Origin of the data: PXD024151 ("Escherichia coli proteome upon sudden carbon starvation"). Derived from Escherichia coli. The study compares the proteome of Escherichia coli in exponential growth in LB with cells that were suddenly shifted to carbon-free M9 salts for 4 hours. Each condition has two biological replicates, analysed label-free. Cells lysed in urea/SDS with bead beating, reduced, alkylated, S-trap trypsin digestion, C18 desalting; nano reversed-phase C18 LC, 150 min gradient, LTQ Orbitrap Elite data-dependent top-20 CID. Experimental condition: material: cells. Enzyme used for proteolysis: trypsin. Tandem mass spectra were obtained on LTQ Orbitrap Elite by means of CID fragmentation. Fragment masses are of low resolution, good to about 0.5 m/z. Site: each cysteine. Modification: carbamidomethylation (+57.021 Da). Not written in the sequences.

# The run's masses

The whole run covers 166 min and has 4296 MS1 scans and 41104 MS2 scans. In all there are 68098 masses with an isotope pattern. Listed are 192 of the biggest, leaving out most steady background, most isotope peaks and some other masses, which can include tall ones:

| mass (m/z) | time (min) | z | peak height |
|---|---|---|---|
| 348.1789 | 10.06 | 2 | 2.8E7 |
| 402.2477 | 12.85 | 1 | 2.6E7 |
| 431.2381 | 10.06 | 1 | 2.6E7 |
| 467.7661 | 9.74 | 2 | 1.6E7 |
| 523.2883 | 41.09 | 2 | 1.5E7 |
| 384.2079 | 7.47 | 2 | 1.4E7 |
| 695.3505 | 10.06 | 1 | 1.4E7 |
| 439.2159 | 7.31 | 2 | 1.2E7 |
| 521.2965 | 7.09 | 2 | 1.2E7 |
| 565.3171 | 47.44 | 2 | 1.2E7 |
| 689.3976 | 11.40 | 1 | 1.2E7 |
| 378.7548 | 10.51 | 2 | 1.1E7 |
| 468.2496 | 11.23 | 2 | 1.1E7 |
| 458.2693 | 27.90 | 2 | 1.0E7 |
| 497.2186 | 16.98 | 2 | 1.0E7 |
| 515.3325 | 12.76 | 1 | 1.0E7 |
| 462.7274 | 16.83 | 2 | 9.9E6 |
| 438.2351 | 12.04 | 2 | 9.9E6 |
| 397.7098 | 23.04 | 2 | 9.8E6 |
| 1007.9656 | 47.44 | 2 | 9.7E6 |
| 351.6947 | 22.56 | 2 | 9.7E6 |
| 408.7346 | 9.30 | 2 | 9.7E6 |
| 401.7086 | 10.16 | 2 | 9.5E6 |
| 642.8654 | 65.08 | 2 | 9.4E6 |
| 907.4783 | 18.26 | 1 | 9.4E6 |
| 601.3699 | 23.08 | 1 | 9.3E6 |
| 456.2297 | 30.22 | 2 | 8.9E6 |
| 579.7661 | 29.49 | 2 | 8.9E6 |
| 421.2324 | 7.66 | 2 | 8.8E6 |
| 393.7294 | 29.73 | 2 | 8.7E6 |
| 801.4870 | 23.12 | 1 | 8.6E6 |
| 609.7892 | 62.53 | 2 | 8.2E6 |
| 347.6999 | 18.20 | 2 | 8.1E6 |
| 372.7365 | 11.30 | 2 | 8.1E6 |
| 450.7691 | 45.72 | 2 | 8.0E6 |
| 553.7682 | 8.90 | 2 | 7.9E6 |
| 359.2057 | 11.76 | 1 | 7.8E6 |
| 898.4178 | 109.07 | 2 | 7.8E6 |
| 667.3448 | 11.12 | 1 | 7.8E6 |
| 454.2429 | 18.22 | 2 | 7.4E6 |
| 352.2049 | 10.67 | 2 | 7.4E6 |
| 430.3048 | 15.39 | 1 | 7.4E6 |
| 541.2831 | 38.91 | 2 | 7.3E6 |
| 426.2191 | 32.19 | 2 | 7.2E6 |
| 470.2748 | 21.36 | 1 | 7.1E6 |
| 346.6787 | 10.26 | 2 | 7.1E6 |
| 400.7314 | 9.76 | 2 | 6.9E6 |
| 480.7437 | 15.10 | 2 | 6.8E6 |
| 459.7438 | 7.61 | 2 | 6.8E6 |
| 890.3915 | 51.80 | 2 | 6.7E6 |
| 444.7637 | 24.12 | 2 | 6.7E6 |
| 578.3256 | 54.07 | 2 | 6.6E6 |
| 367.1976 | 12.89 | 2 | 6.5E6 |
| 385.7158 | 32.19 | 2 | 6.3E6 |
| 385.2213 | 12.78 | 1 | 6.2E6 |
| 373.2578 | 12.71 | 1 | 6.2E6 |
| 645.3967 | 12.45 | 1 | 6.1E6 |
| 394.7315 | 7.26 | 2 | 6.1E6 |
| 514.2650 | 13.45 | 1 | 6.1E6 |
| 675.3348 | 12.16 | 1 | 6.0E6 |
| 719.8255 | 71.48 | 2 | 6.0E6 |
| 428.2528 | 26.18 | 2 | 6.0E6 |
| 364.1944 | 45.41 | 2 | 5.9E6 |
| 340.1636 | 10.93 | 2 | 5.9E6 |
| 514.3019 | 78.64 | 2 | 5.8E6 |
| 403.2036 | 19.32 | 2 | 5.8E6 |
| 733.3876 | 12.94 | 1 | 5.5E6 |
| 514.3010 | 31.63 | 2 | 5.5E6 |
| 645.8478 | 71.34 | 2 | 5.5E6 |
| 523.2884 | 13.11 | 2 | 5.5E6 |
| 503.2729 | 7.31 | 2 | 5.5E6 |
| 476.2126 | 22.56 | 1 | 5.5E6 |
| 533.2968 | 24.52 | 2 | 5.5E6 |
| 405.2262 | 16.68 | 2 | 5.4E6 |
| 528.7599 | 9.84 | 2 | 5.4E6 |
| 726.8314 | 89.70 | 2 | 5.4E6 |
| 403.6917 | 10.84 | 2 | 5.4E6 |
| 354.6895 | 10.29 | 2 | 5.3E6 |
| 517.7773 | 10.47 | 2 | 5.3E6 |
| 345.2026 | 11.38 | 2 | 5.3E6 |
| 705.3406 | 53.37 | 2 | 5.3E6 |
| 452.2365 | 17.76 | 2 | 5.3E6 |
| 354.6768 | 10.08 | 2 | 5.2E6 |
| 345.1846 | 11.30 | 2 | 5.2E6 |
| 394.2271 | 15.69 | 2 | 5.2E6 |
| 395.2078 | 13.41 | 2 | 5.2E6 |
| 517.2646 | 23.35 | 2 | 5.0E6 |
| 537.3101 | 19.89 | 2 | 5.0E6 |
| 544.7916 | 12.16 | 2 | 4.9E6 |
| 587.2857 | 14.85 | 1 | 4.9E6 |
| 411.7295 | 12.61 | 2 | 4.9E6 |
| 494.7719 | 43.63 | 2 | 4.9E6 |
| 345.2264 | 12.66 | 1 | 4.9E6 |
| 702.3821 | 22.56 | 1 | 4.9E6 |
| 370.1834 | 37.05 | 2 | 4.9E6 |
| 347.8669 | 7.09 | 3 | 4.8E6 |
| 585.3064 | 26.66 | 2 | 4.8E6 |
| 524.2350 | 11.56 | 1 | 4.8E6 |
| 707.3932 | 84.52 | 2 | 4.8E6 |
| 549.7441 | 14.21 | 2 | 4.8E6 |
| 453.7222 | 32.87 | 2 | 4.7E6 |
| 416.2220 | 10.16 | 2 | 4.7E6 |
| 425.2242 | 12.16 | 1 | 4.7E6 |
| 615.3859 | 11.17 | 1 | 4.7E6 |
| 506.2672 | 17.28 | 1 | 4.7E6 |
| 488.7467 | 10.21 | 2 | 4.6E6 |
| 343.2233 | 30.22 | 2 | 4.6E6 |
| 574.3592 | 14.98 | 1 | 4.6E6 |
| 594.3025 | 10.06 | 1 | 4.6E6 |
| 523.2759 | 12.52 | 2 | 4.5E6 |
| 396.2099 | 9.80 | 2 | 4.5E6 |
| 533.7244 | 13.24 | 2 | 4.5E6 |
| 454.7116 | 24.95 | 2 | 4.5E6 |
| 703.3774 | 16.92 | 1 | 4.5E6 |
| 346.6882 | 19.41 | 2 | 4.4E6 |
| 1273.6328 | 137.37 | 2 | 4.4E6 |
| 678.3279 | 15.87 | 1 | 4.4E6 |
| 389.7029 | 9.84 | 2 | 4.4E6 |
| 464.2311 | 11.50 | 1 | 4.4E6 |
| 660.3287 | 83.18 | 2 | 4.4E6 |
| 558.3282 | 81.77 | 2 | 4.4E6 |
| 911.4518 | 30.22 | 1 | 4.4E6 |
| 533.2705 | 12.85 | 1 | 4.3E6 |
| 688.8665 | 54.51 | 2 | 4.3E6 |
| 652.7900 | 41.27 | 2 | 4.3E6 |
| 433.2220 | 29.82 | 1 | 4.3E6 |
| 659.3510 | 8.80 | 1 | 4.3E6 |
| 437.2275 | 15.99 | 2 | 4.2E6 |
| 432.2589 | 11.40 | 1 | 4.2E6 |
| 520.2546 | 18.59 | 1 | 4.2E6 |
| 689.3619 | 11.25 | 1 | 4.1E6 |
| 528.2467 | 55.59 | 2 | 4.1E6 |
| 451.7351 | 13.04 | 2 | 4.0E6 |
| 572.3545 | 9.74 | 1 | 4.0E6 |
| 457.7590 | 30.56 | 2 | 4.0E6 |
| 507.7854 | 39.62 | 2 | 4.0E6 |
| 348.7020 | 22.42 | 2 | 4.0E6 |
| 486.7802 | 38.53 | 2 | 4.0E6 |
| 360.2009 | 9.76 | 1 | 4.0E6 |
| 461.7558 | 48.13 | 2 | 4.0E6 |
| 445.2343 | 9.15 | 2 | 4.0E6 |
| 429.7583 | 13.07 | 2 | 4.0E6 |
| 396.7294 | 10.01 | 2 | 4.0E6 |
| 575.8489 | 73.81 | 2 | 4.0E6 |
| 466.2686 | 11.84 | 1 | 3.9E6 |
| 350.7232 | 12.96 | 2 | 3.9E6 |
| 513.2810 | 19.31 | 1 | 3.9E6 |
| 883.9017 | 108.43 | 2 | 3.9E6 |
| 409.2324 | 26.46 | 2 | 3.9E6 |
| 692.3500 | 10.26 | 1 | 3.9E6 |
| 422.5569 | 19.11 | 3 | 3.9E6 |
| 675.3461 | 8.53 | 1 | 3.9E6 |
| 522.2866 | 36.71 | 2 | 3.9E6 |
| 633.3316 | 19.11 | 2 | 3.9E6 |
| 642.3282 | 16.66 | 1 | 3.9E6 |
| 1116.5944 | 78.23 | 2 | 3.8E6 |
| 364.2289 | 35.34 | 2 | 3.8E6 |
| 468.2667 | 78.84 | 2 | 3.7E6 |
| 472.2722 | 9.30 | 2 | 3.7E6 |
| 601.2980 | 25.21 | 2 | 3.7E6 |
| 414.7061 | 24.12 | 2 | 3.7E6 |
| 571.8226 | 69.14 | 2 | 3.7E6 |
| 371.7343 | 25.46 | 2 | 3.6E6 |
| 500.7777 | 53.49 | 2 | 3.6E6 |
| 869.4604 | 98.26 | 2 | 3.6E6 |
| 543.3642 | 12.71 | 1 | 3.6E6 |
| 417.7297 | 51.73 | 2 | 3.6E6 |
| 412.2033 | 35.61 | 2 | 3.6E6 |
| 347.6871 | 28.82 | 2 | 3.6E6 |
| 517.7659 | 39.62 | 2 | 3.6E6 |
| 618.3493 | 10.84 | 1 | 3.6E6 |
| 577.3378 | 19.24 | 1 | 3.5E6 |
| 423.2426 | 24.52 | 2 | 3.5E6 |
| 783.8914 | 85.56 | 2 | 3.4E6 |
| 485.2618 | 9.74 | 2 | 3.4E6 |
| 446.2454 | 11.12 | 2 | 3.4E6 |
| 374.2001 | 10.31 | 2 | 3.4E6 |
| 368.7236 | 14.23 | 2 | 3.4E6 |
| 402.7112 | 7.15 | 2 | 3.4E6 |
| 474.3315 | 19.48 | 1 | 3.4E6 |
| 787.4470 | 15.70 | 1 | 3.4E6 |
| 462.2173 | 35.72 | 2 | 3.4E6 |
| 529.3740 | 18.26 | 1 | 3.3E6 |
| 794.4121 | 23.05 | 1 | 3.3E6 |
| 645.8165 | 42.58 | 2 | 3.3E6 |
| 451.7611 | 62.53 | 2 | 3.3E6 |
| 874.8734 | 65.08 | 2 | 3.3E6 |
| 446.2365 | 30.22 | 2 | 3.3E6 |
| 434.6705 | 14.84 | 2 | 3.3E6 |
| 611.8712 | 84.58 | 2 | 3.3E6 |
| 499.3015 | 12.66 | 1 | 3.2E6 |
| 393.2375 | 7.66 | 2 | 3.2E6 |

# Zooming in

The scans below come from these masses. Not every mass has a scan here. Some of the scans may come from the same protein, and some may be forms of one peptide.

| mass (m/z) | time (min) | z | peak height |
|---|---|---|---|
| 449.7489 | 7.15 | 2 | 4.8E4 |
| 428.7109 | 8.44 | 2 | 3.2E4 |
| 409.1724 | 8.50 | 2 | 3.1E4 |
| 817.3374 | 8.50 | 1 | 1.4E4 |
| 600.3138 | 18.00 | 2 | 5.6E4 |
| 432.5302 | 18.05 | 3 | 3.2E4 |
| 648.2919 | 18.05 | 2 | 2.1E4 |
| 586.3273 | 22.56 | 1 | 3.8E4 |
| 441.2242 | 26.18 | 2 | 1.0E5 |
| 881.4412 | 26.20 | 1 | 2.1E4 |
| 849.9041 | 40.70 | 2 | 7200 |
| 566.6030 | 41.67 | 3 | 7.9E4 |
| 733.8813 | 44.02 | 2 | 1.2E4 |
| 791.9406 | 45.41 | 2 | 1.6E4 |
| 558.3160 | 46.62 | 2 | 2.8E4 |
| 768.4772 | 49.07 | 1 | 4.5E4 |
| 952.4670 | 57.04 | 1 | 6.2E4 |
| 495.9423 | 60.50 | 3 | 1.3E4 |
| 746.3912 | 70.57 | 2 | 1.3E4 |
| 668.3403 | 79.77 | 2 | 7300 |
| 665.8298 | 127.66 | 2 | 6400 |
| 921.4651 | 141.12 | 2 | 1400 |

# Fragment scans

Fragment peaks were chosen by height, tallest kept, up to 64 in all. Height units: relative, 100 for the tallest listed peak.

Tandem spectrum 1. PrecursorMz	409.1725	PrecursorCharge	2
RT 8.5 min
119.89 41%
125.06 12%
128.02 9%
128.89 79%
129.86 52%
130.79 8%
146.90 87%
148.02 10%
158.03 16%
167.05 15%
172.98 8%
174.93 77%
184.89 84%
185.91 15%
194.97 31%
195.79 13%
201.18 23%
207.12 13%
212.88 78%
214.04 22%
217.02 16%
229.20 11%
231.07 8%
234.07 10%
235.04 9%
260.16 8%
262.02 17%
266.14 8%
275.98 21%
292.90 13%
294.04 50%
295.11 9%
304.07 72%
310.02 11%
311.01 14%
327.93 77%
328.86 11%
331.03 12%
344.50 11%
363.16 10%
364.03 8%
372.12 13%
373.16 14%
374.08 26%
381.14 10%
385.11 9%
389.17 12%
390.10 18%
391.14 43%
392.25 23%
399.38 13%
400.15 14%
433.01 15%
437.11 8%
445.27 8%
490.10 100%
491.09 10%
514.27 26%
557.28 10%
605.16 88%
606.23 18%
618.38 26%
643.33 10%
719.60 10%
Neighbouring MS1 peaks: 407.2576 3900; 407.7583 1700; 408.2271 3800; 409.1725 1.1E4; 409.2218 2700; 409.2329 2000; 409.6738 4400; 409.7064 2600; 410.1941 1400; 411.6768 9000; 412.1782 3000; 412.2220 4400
What it could be:
1. DPDGEER	98%
From: NADH-quinone oxidoreductase subunit I (nuoI, P0AFD8)
Assignments:
158.03: y1-NH3
174.93: y1
184.89: a2
194.97: b2-H2O
212.88: b2
304.07: y2
310.02: b3-H2O
327.93: b3
385.11: b4
400.15: prec-H2O²⁺
433.01: y3
490.10: y4
491.09: y4 iso1
514.27: b5
605.16: y5
606.23: y5 iso1

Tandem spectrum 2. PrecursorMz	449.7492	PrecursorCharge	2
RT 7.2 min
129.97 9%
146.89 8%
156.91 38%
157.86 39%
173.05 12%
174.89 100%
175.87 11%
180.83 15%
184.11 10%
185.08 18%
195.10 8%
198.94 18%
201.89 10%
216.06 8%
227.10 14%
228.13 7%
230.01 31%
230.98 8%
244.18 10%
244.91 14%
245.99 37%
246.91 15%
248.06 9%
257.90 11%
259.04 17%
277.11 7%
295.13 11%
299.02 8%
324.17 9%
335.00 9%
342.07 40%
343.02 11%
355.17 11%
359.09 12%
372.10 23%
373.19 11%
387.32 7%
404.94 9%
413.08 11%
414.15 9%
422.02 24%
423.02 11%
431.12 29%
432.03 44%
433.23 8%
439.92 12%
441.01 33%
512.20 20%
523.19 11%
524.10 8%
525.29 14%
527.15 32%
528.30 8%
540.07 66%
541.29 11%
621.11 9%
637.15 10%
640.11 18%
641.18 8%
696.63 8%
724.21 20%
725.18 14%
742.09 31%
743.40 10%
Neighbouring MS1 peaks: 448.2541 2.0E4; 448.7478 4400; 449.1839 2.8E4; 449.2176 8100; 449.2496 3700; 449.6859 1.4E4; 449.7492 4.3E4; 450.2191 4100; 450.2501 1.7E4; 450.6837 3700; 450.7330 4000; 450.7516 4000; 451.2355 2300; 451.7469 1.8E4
What it could be:
1. RSQPAPSR	99%
From: Cell division protein FtsN (ftsN, P29131)
Assignments:
156.91: y1-H2O
174.89: y1
216.06: a2
244.91: y2-NH3
359.09: y3
372.10: b3
413.08: y4-NH3
441.01: prec-H2O²⁺
523.19: b5-NH3
527.15: y5
528.30: y5 iso1
540.07: b5
637.15: b6
724.21: b7
742.09: y7

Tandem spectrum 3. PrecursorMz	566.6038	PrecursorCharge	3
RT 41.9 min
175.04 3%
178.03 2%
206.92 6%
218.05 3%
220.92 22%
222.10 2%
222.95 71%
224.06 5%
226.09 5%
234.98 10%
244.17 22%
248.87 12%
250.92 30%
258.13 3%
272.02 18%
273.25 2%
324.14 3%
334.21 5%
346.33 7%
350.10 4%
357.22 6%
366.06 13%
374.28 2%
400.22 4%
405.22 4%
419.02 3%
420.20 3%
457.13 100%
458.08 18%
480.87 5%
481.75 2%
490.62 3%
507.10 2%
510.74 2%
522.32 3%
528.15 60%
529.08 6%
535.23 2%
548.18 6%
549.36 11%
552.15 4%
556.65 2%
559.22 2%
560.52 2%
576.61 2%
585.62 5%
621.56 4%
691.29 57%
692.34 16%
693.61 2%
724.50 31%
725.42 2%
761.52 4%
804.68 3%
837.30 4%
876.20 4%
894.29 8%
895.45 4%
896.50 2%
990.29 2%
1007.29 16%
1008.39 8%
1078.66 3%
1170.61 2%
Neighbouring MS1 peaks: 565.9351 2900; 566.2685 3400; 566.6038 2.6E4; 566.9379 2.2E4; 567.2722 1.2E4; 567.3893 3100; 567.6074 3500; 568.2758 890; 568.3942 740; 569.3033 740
What it could be:
1. SYDDNNKGIYAGQPR	99%
From: Fe(3+) dicitrate transport protein FecA (fecA, P13036)
Assignments:
175.04: y1
222.95: a2
250.92: b2
272.02: y2
366.06: b3
400.22: y3
419.02: b7²⁺
457.13: y4
458.08: y4 iso1
528.15: y5
529.08: y5 iso1
552.15: y10²⁺
585.62: b10²⁺
691.29: y6
692.34: y6 iso1
724.50: y13²⁺
837.30: b7
876.20: b8-H2O
894.29: b8
895.45: b8 iso1
990.29: b9-NH3
1007.29: b9
1008.39: b9 iso1

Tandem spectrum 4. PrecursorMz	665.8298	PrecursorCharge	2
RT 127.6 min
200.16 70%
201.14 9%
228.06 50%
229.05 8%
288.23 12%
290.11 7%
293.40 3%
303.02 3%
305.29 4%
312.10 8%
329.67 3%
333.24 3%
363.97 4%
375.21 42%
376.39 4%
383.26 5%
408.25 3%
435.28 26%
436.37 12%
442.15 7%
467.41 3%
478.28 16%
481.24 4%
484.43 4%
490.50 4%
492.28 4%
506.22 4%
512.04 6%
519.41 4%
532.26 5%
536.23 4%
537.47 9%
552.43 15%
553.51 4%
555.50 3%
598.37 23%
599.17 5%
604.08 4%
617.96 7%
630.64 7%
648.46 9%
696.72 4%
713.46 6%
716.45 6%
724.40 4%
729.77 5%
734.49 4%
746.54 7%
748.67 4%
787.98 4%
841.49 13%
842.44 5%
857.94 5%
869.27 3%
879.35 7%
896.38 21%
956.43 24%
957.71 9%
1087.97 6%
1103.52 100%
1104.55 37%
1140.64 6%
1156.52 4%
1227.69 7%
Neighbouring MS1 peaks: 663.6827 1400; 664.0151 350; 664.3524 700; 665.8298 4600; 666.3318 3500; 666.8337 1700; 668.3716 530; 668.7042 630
What it could be:
1. NIFDQDYFIR	99%
From: Fe(3+) dicitrate transport protein FecA (fecA, P13036)
Assignments:
200.16: a2
228.06: b2
288.23: y2
375.21: b3
376.39: b3 iso1
435.28: y3
552.43: y8²⁺
598.37: y4
599.17: y4 iso1
713.46: y5
841.49: y6
842.44: y6 iso1
879.35: b7-NH3
896.38: b7
956.43: y7
1103.52: y8
1104.55: y8 iso1
1156.52: b9

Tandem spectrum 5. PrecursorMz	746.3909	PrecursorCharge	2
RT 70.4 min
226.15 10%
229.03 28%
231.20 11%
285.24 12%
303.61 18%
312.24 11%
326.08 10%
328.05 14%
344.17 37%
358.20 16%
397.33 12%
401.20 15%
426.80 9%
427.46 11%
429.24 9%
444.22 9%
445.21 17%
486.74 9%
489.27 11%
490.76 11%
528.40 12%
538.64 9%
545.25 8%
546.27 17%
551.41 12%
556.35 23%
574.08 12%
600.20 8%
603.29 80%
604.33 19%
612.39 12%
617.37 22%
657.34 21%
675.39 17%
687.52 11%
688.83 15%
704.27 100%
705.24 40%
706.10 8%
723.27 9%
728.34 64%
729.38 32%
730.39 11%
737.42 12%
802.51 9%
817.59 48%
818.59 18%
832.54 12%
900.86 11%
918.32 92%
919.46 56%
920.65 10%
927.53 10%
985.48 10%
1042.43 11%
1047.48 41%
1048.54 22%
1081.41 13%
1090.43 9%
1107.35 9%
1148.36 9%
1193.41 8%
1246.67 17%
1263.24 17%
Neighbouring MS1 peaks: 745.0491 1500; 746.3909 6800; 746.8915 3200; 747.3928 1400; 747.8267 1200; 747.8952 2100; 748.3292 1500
What it could be:
1. DIDTETLTNSVKR	99%
From: Putative lipopolysaccharide heptosyltransferase 4 (waaU, P27242)
Assignments:
229.03: b2
326.08: b3-H2O
344.17: b3
445.21: b4
489.27: y4
546.27: a5
574.08: b5
603.29: y5
604.33: y5 iso1
657.34: b6-H2O
675.39: b6
688.83: y12²⁺
704.27: y6
705.24: y6 iso1
737.42: prec-H2O²⁺
817.59: y7
818.59: y7 iso1
918.32: y8
919.46: y8 iso1
985.48: b9-H2O
1047.48: y9
1048.54: y9 iso1
1090.43: b10

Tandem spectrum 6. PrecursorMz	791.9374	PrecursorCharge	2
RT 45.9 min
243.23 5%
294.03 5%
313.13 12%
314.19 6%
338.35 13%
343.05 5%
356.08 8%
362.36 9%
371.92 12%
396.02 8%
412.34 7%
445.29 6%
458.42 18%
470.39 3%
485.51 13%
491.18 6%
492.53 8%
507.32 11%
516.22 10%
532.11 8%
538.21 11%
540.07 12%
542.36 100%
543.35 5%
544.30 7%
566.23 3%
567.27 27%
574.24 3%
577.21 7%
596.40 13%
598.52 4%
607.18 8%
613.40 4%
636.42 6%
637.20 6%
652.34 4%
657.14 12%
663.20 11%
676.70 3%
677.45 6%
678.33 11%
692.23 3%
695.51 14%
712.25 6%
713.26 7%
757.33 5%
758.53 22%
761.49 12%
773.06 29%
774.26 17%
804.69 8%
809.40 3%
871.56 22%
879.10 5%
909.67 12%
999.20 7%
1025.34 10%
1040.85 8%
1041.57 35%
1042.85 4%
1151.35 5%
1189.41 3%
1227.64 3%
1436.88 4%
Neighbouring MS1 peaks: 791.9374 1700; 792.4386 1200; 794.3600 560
What it could be:
1. NKINNQITDPAQVK	99%
From: Putative lipopolysaccharide heptosyltransferase 4 (waaU, P27242)
Assignments:
243.23: b2
338.35: b3-H2O
445.29: y4
470.39: b4
542.36: y5
543.35: y5 iso1
566.23: b5-H2O
567.27: b5-NH3
695.51: b6-NH3
758.53: y7
871.56: y8
1041.57: b9
1227.64: y11
1436.88: b13

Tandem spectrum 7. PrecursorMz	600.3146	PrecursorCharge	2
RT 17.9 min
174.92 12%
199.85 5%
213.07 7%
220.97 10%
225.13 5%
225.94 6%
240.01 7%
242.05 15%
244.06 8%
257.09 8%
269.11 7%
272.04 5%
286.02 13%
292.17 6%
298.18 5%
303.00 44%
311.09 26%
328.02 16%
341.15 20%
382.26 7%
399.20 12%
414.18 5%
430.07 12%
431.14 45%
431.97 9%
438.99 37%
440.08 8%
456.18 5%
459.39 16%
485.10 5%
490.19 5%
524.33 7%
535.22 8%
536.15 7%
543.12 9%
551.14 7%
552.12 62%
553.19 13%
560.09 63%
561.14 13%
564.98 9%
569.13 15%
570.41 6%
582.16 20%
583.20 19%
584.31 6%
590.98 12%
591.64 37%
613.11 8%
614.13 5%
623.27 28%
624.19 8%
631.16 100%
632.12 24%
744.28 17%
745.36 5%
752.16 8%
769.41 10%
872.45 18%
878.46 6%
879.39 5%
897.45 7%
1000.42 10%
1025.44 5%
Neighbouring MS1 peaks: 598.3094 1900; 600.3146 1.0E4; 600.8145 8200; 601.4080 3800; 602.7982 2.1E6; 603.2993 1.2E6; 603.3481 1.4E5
What it could be:
1. QAQQLAEQQR	99%
From: Cell division protein FtsN (ftsN, P29131)
Assignments:
174.92: y1
199.85: b2
286.02: y2-NH3
303.00: y2
311.09: b3-NH3
328.02: b3
431.14: y3
431.97: y3 iso1
438.99: b4-NH3
440.08: b4-NH3 iso1
456.18: b4
543.12: y4-NH3
551.14: b5-H2O
552.12: b5-NH3
553.19: b5-NH3 iso1
560.09: y4
561.14: y4 iso1
569.13: b5
591.64: prec-H2O²⁺
613.11: y5-H2O
631.16: y5
632.12: y5 iso1
744.28: y6
745.36: y6 iso1
752.16: b7-NH3
872.45: y7
897.45: b8
1000.42: y8
1025.44: b9

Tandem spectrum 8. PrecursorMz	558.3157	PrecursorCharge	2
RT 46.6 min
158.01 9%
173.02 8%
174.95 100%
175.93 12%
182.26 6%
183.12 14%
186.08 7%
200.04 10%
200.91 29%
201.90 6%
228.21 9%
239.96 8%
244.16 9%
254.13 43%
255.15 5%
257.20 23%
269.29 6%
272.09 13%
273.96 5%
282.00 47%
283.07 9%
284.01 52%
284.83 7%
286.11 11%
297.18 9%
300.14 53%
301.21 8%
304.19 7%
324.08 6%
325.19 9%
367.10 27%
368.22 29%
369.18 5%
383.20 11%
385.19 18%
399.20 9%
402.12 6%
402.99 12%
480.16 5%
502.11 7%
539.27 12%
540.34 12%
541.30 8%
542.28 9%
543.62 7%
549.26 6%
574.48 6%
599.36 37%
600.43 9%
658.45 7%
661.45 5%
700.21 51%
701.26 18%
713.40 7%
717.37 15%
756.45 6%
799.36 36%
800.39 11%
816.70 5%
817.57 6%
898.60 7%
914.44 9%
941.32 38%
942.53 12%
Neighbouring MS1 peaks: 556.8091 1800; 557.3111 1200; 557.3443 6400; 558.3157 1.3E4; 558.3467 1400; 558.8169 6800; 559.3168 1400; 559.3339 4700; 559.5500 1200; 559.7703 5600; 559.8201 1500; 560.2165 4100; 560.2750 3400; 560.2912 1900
What it could be:
1. EAVKREVER	75%
2. EAVKERVER	15%
Two adjacent residues could be the other way round.
From: Replication initiation protein (rep2, A0A9Q6ZTB1), if the peptide is right
Assignments under the best match:
158.01: y1-NH3
173.02: a2
174.95: y1
200.91: b2
272.09: a3
282.00: b3-H2O
300.14: b3
402.99: y3
549.26: prec-H2O²⁺
941.32: b8

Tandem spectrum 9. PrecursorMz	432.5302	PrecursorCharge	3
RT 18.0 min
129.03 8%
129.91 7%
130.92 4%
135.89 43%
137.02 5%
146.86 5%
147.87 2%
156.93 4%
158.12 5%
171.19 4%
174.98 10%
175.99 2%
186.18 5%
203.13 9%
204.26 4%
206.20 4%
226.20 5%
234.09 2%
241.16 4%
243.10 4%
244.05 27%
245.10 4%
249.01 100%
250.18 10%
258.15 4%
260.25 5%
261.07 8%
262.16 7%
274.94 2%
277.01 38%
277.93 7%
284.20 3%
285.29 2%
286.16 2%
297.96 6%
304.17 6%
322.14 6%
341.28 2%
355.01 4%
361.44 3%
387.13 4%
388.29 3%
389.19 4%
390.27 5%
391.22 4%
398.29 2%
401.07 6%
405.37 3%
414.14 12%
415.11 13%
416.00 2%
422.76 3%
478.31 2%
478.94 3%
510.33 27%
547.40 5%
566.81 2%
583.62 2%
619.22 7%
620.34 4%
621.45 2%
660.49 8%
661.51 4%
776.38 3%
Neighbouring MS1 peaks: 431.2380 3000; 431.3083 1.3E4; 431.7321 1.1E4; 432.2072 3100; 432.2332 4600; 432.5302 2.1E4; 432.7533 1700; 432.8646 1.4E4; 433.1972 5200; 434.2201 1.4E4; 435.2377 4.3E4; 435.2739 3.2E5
What it could be:
1. YLNESTHEM[Oxidation]R	99%
From: Fe(3+) dicitrate transport protein FecA (fecA, P13036)
Assignments:
135.89: imm. Y
174.98: y1
249.01: a2
277.01: b2
322.14: y2
414.14: b7-H2O²⁺
510.33: y8²⁺
776.38: y6

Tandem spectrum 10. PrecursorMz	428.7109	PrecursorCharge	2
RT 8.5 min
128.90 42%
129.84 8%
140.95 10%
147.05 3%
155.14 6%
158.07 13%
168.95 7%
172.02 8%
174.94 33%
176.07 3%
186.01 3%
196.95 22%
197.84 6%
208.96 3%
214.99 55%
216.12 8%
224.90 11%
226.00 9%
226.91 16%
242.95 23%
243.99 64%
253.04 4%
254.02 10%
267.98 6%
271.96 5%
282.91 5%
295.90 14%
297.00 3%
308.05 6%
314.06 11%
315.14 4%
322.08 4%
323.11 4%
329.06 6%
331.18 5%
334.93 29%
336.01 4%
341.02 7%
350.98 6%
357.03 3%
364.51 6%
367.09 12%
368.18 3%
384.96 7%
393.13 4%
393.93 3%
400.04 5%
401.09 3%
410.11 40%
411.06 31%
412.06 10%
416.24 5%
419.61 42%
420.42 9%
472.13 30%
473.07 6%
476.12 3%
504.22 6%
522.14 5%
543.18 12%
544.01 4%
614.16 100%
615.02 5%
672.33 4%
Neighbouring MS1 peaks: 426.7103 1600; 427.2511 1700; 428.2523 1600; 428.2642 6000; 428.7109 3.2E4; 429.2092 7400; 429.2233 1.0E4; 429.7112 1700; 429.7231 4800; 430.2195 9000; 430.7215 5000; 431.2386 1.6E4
What it could be:
1. ELAAHCR	99%
From: 1-acyl-sn-glycerol-3-phosphate acyltransferase (plsC, P26647)
Assignments:
158.07: y1-NH3
174.94: y1
214.99: a2
242.95: b2
314.06: b3
334.93: y2
367.09: b4-H2O
368.18: b4-H2O iso1
419.61: prec-H2O²⁺
472.13: y3
473.07: y3 iso1
504.22: b5-H2O
522.14: b5
543.18: y4
544.01: y4 iso1
614.16: y5
615.02: y5 iso1

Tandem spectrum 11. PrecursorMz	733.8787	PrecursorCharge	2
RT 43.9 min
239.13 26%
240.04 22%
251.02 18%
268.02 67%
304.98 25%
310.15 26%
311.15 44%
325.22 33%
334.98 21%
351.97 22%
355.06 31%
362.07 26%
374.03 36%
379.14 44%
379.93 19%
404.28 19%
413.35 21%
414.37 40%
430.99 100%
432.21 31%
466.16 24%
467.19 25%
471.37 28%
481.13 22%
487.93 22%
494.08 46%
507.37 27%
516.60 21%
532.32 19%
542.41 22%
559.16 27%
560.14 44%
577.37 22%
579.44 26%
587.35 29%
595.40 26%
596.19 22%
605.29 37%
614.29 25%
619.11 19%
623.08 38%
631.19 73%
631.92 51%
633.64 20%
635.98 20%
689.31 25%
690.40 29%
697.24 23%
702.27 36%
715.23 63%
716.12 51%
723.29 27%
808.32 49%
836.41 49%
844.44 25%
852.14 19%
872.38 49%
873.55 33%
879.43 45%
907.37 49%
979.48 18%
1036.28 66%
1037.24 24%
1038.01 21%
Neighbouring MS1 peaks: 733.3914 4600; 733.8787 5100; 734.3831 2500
Compared with scan 7, the neutral mass is about 267.13 Da heavier. The peaks in common include scan 7's y3, y4, y5 and y7. Moved by the same mass: scan 7's b2 to 467.19 (b4 here), b4 to 723.29 (b6 here), b5 to 836.41 (b7 here).
What it could be:
1. [Gln->pyro-Glu]-QRQAQQLAEQQR	99%
From: Cell division protein FtsN (ftsN, P29131)
Assignments:
251.02: b2-NH3
268.02: b2
430.99: y3
467.19: b4
560.14: y4
631.19: y5
723.29: b6
836.41: b7
872.38: y7
873.55: y7 iso1
907.37: b8
1036.28: b9
1037.24: b9 iso1

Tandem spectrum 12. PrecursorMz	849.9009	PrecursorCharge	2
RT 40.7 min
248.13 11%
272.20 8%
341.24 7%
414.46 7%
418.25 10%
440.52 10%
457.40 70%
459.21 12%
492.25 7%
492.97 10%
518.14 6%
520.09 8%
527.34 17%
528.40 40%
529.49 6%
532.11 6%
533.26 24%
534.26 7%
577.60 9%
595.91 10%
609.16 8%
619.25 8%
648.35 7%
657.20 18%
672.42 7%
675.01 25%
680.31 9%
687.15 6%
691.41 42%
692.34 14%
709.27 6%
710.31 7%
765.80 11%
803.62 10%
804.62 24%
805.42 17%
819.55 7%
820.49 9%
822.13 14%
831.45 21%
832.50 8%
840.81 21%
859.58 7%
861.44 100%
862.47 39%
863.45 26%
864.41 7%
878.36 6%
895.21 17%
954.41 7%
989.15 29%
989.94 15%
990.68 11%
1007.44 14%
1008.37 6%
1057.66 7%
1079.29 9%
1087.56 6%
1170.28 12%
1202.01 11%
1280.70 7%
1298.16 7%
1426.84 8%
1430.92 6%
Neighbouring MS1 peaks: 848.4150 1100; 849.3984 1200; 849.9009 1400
What it could be:
1. SYDDNNKGIYAGQPR picked at isotope +1	90%
From: Fe(3+) dicitrate transport protein FecA (fecA, P13036)
Assignments:
272.20: y2
457.40: y4
528.40: y5
529.49: y5 iso1
691.41: y6
709.27: b6
804.62: y7
819.55: b7-H2O
820.49: b7-NH3
861.44: y8
862.47: y8 iso1
1007.44: b9
1008.37: b9 iso1
1280.70: b12-H2O
1426.84: b13

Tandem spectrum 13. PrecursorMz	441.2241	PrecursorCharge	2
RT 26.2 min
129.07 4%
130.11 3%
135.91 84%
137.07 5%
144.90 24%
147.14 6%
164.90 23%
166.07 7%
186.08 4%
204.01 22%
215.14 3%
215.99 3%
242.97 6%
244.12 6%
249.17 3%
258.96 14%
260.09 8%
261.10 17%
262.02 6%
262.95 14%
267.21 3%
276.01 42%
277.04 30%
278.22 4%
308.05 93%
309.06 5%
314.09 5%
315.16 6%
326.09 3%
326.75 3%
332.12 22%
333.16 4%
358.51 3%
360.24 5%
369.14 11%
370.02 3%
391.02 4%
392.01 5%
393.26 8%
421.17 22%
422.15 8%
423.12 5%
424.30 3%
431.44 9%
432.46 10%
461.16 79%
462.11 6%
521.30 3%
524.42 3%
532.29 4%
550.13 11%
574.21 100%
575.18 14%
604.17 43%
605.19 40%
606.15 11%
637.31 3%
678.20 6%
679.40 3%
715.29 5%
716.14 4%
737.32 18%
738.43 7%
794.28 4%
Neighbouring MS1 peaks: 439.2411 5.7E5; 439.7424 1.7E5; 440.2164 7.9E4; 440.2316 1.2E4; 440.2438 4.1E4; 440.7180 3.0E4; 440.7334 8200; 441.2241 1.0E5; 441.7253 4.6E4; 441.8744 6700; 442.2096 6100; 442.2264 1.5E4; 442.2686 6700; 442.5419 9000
What it could be:
1. SGYLEQGK	99%
From: Fe(3+) dicitrate transport protein FecA (fecA, P13036)
Assignments:
129.07: y1-H2O
135.91: imm. Y
144.90: b2
147.14: y1
186.08: y2-H2O
204.01: y2
308.05: b3
314.09: y3-H2O
315.16: y3-NH3
332.12: y3
369.14: y6²⁺
421.17: b4
422.15: b4 iso1
432.46: prec-H2O²⁺
461.16: y4
462.11: y4 iso1
550.13: b5
574.21: y5
575.18: y5 iso1
678.20: b6
737.32: y6
738.43: y6 iso1
794.28: y7

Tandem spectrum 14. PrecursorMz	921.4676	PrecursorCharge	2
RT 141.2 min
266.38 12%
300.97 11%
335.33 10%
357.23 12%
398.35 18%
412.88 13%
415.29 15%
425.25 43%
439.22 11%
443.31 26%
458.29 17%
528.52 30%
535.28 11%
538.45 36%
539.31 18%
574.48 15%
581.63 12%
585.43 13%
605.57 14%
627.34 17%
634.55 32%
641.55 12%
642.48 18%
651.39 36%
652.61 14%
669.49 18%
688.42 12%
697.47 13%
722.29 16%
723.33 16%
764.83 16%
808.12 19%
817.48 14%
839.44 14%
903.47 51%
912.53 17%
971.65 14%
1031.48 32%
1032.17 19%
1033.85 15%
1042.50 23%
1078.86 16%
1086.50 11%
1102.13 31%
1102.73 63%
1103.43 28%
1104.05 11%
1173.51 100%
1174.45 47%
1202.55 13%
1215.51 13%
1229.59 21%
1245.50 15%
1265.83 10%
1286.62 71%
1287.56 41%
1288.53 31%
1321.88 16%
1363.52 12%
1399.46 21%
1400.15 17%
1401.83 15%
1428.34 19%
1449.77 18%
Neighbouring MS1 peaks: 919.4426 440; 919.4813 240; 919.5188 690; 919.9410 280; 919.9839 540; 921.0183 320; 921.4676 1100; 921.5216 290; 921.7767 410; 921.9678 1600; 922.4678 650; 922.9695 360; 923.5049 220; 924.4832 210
What it could be:
1. SVANAIIAACDEVLNN[Ammonia-loss]GK	25%
2. SVANAIIAACDEVLN[Ammonia-loss]NGK	10%
The doubt is over which residue is modified.
From: Aspartate ammonia-lyase (aspA, Q8XDS0), if the peptide is right
Assignments under the best match:
300.97: y3
415.29: y4 or a5
425.25: b5-H2O
443.31: b5
528.52: y5
538.45: b6-H2O
627.34: y6
641.55: a7
651.39: b7-H2O
669.49: b7
912.53: prec-H2O²⁺
971.65: b10
1031.48: y9
1086.50: b11
1102.73: y10
1173.51: y11
1174.45: y11 iso1
1215.51: b12
1286.62: y12
1287.56: y12 iso1

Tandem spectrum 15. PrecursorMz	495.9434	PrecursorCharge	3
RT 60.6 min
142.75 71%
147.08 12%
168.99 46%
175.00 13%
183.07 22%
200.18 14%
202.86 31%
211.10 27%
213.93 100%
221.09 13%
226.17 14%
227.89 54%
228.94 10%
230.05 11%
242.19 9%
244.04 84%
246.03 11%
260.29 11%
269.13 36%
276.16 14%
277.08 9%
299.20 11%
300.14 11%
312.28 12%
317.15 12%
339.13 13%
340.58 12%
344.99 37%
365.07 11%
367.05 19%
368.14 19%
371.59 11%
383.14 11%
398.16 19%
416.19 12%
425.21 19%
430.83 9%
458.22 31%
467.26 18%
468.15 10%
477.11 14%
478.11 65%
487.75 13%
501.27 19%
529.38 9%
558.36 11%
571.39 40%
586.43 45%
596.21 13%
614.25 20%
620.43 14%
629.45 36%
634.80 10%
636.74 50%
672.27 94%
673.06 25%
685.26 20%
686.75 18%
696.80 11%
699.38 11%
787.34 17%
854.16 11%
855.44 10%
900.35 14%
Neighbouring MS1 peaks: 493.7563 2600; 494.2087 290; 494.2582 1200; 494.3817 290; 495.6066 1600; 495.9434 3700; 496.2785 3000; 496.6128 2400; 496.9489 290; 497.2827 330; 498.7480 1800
What it could be:
1. AAAMANKELQTIPK	99%
From: Aspartate ammonia-lyase (aspA, Q8XDS0)
Assignments:
142.75: b2
147.08: y1
213.93: b3
244.04: y2
339.13: y3-H2O
344.99: b4
416.19: b5
458.22: y4
571.39: y10²⁺
586.43: y5
636.74: y11²⁺
672.27: y12²⁺
699.38: y6
787.34: b8
900.35: b9

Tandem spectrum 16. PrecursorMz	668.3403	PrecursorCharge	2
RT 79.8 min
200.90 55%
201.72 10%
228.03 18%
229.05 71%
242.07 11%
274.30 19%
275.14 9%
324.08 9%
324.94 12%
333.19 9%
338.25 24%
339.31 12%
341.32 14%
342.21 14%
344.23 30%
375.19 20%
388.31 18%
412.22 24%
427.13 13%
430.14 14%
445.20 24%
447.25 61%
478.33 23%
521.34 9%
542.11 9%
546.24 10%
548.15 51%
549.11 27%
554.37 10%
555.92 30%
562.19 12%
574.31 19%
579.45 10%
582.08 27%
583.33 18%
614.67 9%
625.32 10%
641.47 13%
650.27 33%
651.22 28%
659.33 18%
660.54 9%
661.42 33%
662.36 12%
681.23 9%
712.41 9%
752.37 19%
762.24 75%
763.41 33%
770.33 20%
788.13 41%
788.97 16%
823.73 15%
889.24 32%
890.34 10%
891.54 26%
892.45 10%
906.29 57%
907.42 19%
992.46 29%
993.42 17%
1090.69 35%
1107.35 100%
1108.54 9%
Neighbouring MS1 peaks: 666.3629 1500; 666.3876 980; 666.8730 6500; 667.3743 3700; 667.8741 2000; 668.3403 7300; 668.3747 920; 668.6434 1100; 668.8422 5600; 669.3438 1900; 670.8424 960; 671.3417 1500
Against scan 5, the neutral mass is about 156.10 Da lighter. Shared peaks include that scan's b2, b3, b4 and b5. Shifted by that mass: that scan's y4 to 333.19 (y3 here), y5 to 447.25 (y4 here), y6 to 548.15 (y5 here), y7 to 661.42 (y6 here), y8 to 762.24 (y7 here).
What it could be:
1. DIDTETLTNSVK	99%
From: Putative lipopolysaccharide heptosyltransferase 4 (waaU, P27242)
Assignments:
200.90: a2
228.03: y2-H2O
229.05: b2
333.19: y3
344.23: b3
427.13: b4-H2O
430.14: y4-NH3
445.20: b4
447.25: y4
546.24: a5
548.15: y5
554.37: y10²⁺
574.31: b5
659.33: prec-H2O²⁺
661.42: y6
662.36: y6 iso1
762.24: y7
763.41: y7 iso1
770.33: b7-H2O
788.13: b7
788.97: b7 iso1
889.24: b8
890.34: b8 iso1
891.54: y8
892.45: y8 iso1
992.46: y9
993.42: y9 iso1
1107.35: y10
1108.54: y10 iso1

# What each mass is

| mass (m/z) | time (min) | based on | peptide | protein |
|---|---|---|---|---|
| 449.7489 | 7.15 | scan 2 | RSQPAPSR | ftsN |
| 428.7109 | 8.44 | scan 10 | ELAAHCR | plsC |
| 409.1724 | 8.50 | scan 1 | DPDGEER | nuoI |
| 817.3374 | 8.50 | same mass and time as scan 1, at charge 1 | DPDGEER | nuoI |
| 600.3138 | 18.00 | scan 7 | QAQQLAEQQR | ftsN |
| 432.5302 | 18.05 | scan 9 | YLNESTHEM[Oxidation]R | fecA |
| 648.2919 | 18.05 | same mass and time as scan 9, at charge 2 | YLNESTHEM[Oxidation]R | fecA |
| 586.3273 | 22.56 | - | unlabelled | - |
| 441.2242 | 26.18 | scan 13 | SGYLEQGK | fecA |
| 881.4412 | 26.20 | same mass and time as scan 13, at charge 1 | SGYLEQGK | fecA |
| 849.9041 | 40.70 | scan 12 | SYDDNNKGIYAGQPR picked at isotope +1 | fecA |
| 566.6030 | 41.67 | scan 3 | SYDDNNKGIYAGQPR | fecA |
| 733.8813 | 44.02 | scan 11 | [Gln->pyro-Glu]-QRQAQQLAEQQR | ftsN |
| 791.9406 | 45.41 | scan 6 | NKINNQITDPAQVK | waaU |
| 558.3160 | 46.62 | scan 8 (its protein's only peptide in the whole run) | EAVKREVER (uncertain) | rep2, if the peptide is right (rests on one peptide) |
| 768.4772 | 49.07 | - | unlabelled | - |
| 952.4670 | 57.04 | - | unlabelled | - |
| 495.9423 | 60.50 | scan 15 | AAAMANKELQTIPK | aspA |
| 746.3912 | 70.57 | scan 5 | DIDTETLTNSVKR | waaU |
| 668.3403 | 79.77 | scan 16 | DIDTETLTNSVK | waaU |
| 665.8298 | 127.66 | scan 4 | NIFDQDYFIR | fecA |
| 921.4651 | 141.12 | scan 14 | SVANAIIAACDEVLNN[Ammonia-loss]GK (only a guess) | aspA, if the peptide is right |

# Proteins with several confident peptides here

- Scans 2, 7 and 11: 3 peptides of Cell division protein FtsN (ftsN, P29131). These scans cover residues 9-16 and 156-167 of its 319 residues.
- Scans 3, 4, 9, 12 and 13: 4 peptides of Fe(3+) dicitrate transport protein FecA (fecA, P13036). These scans cover residues 399-406, 443-452 and 740-764 of its 774 residues.
- Scans 5, 6 and 16: 3 peptides of Putative lipopolysaccharide heptosyltransferase 4 (waaU, P27242). These scans cover residues 28-41 and 338-350 of its 357 residues.